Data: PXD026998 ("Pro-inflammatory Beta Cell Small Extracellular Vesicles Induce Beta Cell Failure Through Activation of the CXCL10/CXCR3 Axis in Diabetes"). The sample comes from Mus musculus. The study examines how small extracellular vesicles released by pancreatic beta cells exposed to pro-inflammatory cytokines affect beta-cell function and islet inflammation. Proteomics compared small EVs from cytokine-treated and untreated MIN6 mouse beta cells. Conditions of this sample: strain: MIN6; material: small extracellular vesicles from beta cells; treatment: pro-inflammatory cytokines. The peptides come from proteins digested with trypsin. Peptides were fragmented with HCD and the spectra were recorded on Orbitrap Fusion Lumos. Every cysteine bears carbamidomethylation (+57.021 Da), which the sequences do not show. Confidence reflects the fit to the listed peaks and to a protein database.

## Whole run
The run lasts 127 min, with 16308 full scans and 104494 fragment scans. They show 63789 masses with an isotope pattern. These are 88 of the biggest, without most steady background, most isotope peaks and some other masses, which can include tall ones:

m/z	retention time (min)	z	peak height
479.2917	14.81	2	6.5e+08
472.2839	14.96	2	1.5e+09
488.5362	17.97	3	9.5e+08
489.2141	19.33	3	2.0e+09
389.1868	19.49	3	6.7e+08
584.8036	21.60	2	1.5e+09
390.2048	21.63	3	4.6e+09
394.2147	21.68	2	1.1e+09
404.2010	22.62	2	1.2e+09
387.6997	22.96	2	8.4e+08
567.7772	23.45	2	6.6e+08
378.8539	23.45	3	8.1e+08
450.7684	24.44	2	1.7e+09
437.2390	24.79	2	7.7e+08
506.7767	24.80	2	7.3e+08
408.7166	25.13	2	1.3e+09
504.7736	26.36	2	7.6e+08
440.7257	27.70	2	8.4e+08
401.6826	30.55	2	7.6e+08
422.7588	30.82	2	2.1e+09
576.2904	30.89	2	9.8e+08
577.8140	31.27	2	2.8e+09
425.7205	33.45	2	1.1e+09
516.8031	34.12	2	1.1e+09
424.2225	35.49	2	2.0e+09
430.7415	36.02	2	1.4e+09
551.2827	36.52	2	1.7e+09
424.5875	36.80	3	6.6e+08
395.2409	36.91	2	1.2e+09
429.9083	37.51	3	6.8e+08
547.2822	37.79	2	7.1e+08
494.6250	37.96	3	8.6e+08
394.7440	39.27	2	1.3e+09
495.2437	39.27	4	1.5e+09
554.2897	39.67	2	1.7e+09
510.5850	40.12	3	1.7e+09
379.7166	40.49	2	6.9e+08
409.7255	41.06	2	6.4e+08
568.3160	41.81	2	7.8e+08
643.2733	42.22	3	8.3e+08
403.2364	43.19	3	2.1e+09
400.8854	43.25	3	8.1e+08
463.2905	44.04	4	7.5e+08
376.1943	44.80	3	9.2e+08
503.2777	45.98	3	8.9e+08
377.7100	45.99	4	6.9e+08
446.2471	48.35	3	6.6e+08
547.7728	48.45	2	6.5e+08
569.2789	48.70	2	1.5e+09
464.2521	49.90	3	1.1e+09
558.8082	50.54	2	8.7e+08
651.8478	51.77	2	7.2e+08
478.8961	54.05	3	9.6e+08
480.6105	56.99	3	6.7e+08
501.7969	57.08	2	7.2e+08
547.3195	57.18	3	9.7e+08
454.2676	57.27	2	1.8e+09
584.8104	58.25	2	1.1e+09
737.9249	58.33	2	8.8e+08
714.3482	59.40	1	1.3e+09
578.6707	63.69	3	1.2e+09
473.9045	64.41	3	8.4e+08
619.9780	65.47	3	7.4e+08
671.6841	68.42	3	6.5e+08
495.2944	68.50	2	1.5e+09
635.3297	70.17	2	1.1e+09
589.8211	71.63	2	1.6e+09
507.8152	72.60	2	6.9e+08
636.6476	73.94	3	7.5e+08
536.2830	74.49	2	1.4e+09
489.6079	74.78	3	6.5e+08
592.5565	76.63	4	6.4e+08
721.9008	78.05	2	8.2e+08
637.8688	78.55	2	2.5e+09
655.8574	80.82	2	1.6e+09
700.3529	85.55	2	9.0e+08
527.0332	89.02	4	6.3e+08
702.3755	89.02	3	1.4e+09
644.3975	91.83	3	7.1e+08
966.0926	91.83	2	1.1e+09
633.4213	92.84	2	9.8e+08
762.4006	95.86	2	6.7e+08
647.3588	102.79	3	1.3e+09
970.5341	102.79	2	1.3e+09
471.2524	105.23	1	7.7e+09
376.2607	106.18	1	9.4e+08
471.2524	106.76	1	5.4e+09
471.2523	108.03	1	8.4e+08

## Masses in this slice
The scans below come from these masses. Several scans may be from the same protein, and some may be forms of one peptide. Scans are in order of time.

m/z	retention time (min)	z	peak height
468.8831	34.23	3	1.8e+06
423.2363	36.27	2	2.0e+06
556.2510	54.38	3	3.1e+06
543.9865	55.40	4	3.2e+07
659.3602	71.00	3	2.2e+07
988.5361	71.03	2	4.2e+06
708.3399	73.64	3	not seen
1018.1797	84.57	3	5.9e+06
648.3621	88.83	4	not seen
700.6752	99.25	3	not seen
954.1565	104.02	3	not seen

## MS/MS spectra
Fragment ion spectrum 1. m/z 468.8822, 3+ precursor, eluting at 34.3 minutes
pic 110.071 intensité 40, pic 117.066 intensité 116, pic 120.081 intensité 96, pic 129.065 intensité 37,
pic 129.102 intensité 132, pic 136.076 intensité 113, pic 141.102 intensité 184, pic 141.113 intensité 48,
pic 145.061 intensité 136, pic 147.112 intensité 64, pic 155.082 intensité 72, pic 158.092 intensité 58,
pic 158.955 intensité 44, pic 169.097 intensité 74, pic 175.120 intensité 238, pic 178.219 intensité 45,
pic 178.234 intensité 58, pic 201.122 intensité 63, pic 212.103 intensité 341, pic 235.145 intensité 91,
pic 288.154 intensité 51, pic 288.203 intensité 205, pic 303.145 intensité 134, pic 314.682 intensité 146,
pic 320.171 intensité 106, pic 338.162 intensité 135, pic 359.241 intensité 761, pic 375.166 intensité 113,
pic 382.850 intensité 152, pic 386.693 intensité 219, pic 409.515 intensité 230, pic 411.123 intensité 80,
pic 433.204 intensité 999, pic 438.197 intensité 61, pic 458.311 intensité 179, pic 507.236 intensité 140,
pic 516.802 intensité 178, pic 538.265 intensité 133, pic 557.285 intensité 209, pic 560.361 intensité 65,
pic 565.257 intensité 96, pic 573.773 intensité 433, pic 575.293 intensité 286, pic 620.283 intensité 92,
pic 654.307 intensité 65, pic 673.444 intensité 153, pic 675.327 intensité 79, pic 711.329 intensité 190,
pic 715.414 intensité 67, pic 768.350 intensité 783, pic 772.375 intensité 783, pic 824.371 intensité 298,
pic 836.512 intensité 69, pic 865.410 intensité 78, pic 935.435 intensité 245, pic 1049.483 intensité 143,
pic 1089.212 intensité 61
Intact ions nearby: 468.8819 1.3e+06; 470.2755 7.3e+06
Candidate peptides:
* SGNPNYPHEFSR, probability 99%
Ions assigned: y1 (175.12); y4 (538.27); y5 (675.33); y5^2 (338.16); y6 (772.38); y6^2 (386.69); y7 (935.44); y8 (1049.48); y9^2 (573.77); y9^3 (382.85); b2 (145.06); y1-NH3 (158.09); y9-NH3^2 (565.26); a2 (117.07); internal PNY (375.17); Imm-H (110.07); Imm-F (120.08); Imm-Y (136.08)

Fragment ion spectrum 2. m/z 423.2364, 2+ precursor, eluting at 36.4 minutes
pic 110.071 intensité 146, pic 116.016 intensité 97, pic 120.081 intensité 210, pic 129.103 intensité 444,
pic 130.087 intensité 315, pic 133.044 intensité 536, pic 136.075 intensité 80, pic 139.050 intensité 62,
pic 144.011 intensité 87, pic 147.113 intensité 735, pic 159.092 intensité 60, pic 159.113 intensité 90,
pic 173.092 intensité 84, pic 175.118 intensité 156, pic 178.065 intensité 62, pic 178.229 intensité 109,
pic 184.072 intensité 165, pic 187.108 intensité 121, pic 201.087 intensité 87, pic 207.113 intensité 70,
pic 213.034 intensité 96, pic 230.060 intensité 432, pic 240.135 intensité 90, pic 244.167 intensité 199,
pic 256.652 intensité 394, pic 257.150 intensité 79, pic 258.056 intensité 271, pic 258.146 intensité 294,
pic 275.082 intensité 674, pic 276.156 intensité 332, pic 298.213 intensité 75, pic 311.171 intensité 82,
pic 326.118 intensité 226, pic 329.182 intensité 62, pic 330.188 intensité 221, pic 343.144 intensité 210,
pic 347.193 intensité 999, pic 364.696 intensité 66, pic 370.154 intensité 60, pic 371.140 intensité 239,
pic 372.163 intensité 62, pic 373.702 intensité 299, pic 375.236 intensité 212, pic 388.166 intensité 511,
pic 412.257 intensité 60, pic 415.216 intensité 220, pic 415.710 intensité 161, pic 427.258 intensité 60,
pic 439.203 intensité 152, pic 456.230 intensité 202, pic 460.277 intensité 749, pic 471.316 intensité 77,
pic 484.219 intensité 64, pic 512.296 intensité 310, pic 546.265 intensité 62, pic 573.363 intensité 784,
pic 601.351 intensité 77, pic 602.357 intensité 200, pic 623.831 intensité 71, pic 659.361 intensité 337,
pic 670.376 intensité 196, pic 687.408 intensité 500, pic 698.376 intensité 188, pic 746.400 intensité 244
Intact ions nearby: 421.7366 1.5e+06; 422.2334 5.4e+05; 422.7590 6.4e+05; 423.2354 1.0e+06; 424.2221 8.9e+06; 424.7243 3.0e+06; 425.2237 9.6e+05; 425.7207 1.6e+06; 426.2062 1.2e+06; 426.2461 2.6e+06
Candidate peptides:
* VSFHSLR, probability 95%
Ions assigned: y1 (175.12); y3 (375.24); y4 (512.30); y4^2 (256.65); y5 (659.36); y5^2 (330.19); y6 (746.40); y6^2 (373.70); b2 (187.11); y6-H2O^2 (364.70); a2 (159.11); Imm-H (110.07); Imm-F (120.08)
Looks chimeric with: CNLLAEK (2+, m/z 424.22): y1 (147.11); b2 (275.08); y2 (276.16); y3 (347.19); b3 (388.17); y4 (460.28); y5 (573.36); y6 (687.41)

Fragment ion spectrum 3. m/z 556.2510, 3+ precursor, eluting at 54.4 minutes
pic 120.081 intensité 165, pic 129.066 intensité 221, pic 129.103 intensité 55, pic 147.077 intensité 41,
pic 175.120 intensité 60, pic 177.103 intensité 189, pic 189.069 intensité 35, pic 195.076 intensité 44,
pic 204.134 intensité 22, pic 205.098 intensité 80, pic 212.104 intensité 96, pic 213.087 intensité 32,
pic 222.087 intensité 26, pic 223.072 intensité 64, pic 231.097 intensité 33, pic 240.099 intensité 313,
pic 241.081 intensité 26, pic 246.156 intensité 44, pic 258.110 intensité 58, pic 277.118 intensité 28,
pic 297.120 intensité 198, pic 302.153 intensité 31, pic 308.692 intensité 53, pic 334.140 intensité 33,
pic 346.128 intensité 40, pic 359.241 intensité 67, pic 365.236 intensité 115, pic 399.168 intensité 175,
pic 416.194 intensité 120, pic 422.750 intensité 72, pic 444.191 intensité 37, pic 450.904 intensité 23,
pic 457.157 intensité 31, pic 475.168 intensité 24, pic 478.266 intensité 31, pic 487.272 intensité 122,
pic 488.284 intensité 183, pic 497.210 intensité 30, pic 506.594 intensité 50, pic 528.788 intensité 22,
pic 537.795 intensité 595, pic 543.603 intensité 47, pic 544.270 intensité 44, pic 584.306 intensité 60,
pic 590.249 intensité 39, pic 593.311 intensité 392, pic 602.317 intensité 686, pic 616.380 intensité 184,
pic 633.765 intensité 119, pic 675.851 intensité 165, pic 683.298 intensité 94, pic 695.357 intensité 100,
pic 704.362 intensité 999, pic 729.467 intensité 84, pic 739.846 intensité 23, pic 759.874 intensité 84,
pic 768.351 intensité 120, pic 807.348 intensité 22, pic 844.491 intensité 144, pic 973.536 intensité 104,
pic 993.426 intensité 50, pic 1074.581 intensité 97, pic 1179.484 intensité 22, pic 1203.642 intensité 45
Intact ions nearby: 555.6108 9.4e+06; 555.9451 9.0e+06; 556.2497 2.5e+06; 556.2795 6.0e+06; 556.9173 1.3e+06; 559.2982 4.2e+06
Candidate peptides:
* MGIVSWGEGCDRDGK, probability 90%
Ions assigned: y2 (204.13); y7 (807.35); y9^2 (497.21); y10 (1179.48); y10^2 (590.25); y11^2 (633.77); y12^2 (683.30); y13^2 (739.85); y14^2 (768.35); b2 (189.07); b3 (302.15); y1-H2O (129.10)

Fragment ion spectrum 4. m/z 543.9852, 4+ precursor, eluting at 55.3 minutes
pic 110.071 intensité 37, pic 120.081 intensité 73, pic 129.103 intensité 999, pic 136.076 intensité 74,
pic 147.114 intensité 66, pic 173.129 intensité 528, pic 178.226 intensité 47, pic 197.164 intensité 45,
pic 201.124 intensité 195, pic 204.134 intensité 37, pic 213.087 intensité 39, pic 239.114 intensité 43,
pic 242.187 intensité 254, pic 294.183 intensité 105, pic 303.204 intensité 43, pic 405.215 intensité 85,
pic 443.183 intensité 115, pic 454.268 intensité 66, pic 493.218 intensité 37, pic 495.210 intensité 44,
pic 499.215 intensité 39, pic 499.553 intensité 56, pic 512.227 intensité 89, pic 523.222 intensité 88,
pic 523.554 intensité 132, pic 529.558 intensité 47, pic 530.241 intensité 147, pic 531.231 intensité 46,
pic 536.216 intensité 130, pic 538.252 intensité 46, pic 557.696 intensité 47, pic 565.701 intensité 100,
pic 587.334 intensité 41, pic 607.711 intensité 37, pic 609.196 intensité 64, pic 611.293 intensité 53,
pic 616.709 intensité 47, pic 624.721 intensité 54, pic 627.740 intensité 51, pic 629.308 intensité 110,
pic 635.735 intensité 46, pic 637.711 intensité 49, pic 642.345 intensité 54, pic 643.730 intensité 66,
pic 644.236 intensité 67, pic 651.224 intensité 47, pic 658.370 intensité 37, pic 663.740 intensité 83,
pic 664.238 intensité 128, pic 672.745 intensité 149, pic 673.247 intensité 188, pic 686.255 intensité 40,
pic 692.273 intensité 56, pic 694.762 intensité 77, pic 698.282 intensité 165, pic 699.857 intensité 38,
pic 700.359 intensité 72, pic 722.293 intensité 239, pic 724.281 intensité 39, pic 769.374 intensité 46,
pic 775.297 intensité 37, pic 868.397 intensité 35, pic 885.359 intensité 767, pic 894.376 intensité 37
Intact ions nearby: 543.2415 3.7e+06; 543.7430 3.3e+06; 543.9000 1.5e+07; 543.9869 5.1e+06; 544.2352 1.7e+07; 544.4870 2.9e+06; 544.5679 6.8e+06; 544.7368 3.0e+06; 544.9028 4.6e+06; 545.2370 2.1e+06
Candidate peptides:
* HTFSGVASVESSSGEAFHVGK + an iron(III) ion in place of three protons (+52.911 Da) (site open), probability 75%
Ions assigned: y1 (147.11); y2 (204.13); y3 (303.20); y5 (587.33); y6 (658.37); y18^2 (894.38); b2 (239.11); b5 (530.24); b6 (629.31); y1-H2O (129.10); y12-NH3^2 (635.74); b5-H2O (512.23); b6-H2O (611.29); b8-H2O (769.37); Imm-H (110.07); Imm-F (120.08)

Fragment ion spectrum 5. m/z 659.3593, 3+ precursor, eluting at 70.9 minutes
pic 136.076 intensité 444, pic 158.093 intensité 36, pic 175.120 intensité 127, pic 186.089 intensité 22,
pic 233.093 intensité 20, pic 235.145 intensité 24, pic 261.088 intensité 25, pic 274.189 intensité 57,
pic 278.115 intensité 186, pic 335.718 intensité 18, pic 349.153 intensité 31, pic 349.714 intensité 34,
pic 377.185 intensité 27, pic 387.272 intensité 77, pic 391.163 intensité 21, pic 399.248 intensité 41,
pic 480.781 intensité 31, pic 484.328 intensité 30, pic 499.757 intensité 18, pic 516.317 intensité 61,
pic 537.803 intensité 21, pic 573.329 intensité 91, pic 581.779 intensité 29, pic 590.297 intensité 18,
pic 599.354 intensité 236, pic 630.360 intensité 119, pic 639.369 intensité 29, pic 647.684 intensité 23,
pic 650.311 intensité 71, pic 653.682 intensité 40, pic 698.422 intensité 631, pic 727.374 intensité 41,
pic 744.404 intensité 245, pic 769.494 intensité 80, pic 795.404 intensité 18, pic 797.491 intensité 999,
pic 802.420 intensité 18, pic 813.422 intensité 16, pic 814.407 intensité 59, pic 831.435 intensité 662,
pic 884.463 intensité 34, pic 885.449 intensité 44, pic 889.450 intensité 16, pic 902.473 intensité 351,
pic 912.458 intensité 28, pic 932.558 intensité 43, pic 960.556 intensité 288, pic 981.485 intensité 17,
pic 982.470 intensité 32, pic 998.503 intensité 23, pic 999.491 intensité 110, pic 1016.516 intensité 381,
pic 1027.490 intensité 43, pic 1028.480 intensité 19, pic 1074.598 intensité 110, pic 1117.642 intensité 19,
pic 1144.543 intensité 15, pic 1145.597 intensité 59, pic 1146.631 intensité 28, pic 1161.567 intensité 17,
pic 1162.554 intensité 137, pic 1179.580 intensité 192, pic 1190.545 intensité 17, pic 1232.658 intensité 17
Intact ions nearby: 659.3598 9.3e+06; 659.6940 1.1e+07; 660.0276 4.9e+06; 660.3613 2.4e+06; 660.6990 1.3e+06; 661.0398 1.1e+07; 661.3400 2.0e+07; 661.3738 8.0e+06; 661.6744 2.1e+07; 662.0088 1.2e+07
Candidate peptides:
* TRIIDVVYNASNNELVR, probability 99%
From: Small ribosomal subunit protein eS8 (Rps8, P62242)
Ions assigned: y1 (175.12); y2 (274.19); y3 (387.27); y4 (516.32); y5 (630.36); y6 (744.40); y7 (831.44); y8 (902.47); y9 (1016.52); y10 (1179.58); y10^2 (590.30); b4 (484.33); b5 (599.35); b6 (698.42); b6^2 (349.71); b7 (797.49); b7^2 (399.25); b8 (960.56); b8^2 (480.78); b9 (1074.60); b9^2 (537.80); b11 (1232.66); b14^2 (795.40); y1-NH3 (158.09); y6-NH3 (727.37); y7-H2O (813.42); y7-NH3 (814.41); y8-H2O (884.46); y8-NH3 (885.45); y9-H2O (998.50); y9-NH3 (999.49); y9-H2O^2 (499.76); y10-H2O (1161.57); y10-NH3 (1162.55); y10-NH3^2 (581.78); a7 (769.49); a8 (932.56); precursor-NH3^3 (653.68); internal NA (186.09); internal YN (278.12); internal YNA (349.15); internal VYN (377.19); Imm-Y (136.08)

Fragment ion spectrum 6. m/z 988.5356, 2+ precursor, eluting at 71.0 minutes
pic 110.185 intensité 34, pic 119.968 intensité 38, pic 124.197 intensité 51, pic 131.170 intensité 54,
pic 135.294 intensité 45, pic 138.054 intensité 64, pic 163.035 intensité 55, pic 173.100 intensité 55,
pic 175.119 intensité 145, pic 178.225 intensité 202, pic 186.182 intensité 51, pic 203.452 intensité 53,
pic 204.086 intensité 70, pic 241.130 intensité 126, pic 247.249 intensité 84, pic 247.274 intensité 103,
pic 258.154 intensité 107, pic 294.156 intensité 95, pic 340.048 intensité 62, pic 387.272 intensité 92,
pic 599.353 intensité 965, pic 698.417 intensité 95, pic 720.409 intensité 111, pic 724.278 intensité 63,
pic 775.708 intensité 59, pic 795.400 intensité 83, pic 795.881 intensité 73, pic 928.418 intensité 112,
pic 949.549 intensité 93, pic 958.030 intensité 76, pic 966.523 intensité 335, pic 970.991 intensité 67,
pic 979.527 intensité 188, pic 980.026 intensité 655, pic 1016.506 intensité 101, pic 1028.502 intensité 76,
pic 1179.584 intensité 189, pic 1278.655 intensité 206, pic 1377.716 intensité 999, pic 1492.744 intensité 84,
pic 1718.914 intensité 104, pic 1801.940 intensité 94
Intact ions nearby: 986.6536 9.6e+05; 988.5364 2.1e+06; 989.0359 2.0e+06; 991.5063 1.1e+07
Same neutral mass as scan 5, at another charge and at about the same time. Recurring here: that scan's b5, b6, b14^2, y1, y3, y9 and y10.
Candidate peptides:
* TRIIDVVYNASNNELVR, probability 99%
From: Small ribosomal subunit protein eS8 (Rps8, P62242)
Ions assigned: y1 (175.12); y3 (387.27); y9 (1016.51); y10 (1179.58); y11 (1278.66); y12 (1377.72); y13 (1492.74); y15 (1718.91); b2 (258.15); b5 (599.35); b6 (698.42); b14^2 (795.40); b16 (1801.94); b2-NH3 (241.13); precursor-H2O^2 (979.53); precursor-NH3^2 (980.03)

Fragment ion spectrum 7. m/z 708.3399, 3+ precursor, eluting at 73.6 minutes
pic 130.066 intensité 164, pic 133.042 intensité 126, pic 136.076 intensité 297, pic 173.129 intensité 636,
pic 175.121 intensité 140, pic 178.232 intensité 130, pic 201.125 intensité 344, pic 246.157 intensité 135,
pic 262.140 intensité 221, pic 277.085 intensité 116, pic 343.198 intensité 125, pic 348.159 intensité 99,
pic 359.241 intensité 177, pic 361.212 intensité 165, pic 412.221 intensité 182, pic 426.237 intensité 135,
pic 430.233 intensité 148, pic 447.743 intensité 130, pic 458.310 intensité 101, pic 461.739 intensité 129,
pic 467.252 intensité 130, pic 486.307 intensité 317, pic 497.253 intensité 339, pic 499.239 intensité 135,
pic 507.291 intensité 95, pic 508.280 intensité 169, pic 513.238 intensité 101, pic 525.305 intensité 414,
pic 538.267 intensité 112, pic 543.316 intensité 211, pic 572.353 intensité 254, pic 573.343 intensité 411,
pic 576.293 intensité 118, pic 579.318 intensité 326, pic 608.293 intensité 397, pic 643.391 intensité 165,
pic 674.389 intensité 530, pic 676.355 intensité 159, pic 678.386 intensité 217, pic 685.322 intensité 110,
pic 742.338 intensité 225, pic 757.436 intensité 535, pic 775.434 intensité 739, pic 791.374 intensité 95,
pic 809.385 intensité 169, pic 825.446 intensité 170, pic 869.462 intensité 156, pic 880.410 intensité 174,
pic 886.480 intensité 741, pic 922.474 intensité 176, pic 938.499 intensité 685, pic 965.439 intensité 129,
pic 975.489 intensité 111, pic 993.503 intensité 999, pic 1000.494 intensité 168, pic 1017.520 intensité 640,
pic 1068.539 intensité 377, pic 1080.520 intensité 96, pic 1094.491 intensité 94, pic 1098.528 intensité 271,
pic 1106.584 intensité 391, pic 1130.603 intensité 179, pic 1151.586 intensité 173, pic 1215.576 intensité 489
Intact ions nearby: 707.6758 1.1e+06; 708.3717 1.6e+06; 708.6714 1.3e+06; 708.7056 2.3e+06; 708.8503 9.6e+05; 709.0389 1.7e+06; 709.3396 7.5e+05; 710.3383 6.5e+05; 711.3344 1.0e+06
Candidate peptides:
* NPDGSITGPWCYTTSPTLR, probability 90%
Ions assigned: y1 (175.12); y4 (486.31); y5 (573.34); y6 (674.39); y7 (775.43); y8 (938.50); y9 (1098.53); b7 (685.32); b8 (742.34); y7-H2O (757.44); y9-H2O (1080.52); Imm-C(cam) (133.04); Imm-Y (136.08)

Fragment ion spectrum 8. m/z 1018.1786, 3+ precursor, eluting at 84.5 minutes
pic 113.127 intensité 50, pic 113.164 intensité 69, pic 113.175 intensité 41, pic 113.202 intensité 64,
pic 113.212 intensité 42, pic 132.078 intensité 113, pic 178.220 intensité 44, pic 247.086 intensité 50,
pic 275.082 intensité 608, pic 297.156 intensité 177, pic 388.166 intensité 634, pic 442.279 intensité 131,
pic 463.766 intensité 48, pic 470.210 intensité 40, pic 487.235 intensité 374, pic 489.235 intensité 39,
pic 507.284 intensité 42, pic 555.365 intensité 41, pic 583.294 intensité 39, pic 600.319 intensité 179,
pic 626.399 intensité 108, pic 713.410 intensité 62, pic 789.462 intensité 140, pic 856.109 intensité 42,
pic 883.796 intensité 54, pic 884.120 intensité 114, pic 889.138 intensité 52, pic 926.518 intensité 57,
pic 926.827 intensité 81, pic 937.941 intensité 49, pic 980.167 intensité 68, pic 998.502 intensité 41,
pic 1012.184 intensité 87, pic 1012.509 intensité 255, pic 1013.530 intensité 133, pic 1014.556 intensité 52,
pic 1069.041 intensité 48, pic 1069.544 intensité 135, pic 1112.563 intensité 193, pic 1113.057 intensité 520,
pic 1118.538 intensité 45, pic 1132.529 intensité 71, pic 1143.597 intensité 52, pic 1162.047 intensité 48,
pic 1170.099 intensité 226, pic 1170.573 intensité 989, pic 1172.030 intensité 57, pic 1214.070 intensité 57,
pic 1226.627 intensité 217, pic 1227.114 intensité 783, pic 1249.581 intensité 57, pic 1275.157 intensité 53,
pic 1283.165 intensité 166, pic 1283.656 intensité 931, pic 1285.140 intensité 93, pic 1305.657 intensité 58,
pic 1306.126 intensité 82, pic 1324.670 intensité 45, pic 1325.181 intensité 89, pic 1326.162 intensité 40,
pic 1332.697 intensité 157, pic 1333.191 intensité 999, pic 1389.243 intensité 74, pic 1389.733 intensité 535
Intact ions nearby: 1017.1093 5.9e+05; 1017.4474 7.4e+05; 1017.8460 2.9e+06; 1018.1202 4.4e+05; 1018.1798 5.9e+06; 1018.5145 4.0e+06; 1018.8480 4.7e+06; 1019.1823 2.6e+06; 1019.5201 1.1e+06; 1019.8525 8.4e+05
Candidate peptides:
* NCIVLIDSTPYRQ[Deamidated]WYESHYALPLGR, probability 90%
From: Small ribosomal subunit protein eS8 (Rps8, P62242)
Ions assigned: y4 (442.28); y5 (555.37); y6 (626.40); y7 (789.46); y8 (926.52); y8^2 (463.77); y9^2 (507.28); y11 (1305.66); y17^2 (1069.54); y18^2 (1113.06); y19^2 (1170.57); y20^2 (1227.11); y21^2 (1283.66); y22^2 (1333.19); y23^2 (1389.73); y24^3 (980.17); b2 (275.08); b3 (388.17); b4 (487.24); b5 (600.32); b6 (713.41); b18^2 (1132.53); b19^2 (1214.07); b20^2 (1249.58); b21^2 (1306.13); y19-NH3^2 (1162.05); y21-NH3^2 (1275.16); y22-NH3^2 (1324.67); b4-NH3 (470.21); b5-NH3 (583.29); b9-H2O (998.50); a2 (247.09); precursor-H2O^3 (1012.18); precursor-NH3^3 (1012.51); y22-NH3^2 M+1 (1325.18)

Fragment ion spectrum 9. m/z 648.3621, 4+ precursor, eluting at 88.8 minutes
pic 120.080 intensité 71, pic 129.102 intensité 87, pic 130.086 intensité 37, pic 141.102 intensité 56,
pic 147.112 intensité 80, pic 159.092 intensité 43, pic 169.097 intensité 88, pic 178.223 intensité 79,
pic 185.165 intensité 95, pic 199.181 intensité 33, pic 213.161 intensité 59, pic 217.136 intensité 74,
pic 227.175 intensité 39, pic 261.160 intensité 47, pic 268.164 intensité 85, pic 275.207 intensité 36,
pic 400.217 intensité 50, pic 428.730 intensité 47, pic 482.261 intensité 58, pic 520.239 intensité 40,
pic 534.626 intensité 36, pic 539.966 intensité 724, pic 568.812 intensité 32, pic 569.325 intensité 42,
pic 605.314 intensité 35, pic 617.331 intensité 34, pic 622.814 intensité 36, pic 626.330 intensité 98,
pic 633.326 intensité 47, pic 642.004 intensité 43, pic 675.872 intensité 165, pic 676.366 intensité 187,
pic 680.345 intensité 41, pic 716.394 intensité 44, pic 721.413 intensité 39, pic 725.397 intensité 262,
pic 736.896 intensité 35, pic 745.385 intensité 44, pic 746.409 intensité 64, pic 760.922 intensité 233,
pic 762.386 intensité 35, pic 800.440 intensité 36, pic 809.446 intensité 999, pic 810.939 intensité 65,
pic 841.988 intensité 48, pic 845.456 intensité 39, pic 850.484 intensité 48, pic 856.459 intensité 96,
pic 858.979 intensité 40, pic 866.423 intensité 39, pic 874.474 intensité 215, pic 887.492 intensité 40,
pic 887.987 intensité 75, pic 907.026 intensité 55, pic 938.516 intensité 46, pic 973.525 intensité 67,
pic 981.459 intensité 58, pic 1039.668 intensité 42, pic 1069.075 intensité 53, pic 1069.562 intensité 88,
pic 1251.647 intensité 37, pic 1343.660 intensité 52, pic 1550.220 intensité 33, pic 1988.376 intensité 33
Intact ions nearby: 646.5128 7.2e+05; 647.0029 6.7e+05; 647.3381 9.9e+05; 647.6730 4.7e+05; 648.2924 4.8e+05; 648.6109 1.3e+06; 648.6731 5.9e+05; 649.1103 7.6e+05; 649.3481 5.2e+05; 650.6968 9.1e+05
Candidate peptides:
* VILQDFTGVPAVVDFAAMRDAVKK, probability 99%
Ions assigned: y1 (147.11); y2 (275.21); y10^2 (568.81); y11 (1251.65); y11^2 (626.33); y12^2 (675.87); y13^2 (725.40); y14^2 (760.92); y15^2 (809.45); y15^3 (539.97); y16^2 (858.98); y17^2 (887.49); y20^2 (1069.08); b2 (213.16); b5 (569.33); b6 (716.39); b8 (874.47); b9 (973.53); y1-H2O (129.10); y1-NH3 (130.09); y11-H2O^2 (617.33); y15-H2O^2 (800.44); b8-H2O (856.46); a2 (185.17); internal PA-CO (141.10); internal PA (169.10); internal IL-CO (199.18); internal IL (227.18); internal VPA (268.16); internal PAVVD (482.26); Imm-F (120.08); y17^2 M+1 (887.99)

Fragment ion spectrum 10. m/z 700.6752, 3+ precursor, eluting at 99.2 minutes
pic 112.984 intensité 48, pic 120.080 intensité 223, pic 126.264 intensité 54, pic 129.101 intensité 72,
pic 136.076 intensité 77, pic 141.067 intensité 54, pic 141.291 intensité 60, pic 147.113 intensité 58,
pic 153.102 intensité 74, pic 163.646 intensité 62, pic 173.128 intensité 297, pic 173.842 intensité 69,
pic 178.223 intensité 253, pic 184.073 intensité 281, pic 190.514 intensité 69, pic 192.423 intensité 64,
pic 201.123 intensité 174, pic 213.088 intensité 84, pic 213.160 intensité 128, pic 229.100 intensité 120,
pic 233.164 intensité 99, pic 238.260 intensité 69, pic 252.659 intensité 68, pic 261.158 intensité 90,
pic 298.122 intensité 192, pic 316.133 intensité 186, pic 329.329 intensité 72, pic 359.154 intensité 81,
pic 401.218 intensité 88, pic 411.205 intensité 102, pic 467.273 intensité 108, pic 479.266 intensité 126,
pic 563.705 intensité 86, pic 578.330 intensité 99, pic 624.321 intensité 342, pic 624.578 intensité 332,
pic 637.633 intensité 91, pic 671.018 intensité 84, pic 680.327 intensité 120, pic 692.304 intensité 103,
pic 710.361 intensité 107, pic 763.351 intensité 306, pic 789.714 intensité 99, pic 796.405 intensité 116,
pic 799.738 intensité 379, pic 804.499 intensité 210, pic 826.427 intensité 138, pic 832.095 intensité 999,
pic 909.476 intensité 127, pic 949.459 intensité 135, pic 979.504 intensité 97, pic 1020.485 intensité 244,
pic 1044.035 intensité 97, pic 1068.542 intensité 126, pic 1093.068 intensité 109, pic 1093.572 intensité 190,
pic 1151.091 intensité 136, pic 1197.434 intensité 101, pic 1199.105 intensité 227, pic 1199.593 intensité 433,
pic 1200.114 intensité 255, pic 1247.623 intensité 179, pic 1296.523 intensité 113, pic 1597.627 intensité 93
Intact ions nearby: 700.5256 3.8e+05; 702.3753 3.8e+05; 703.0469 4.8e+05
Candidate peptides:
* MLAEDELRDAVLLVFANK with an iron(III) ion in place of three protons (+52.911 Da) (unlocalised), probability 40%
From: ADP-ribosylation factor 1 (Arf1, P84078) (or a close relative), if the peptide is right
Ions assigned: y1 (147.11); y2 (261.16); y4 (479.27); y5 (578.33); y7 (804.50); b9^2 (563.71); b10 (1197.43); b11 (1296.52); y1-H2O (129.10); Imm-F (120.08)

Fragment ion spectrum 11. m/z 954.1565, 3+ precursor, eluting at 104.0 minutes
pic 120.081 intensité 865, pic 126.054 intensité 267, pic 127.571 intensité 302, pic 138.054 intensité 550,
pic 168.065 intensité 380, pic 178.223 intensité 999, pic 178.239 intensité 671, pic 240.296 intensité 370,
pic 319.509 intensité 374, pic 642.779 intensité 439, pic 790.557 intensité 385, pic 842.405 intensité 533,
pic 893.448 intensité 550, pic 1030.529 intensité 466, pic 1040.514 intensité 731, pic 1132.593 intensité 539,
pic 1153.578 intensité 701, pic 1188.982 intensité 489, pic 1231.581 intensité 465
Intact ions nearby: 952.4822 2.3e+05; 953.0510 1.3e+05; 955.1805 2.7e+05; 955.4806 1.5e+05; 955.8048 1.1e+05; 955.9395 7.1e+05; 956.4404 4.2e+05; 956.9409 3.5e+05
Candidate peptides: unidentified

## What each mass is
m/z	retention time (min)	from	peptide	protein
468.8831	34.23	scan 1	SGNPNYPHEFSR	-
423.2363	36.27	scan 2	VSFHSLR	-
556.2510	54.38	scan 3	MGIVSWGEGCDRDGK	-
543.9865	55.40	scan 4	HTFSGVASVESSSGEAFHVGK plus an iron(III) ion in place of three protons (+52.911 Da), site not determined (uncertain)	-
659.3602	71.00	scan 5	TRIIDVVYNASNNELVR	Rps8
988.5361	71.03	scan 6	TRIIDVVYNASNNELVR	Rps8
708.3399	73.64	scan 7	NPDGSITGPWCYTTSPTLR	-
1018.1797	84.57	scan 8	NCIVLIDSTPYRQ[Deamidated]WYESHYALPLGR	Rps8
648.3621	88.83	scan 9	VILQDFTGVPAVVDFAAMRDAVKK	-
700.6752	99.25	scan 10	MLAEDELRDAVLLVFANK and an iron(III) ion in place of three protons (+52.911 Da), position not fixed by the fragments (only a guess)	Arf1 (or a close relative), if the peptide is right
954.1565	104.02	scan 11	unknown	-

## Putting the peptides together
- Scans 5, 6 and 8: 2 peptides of Small ribosomal subunit protein eS8 (Rps8, P62242). These scans cover residues 76-92 and 99-123 of its 208 residues.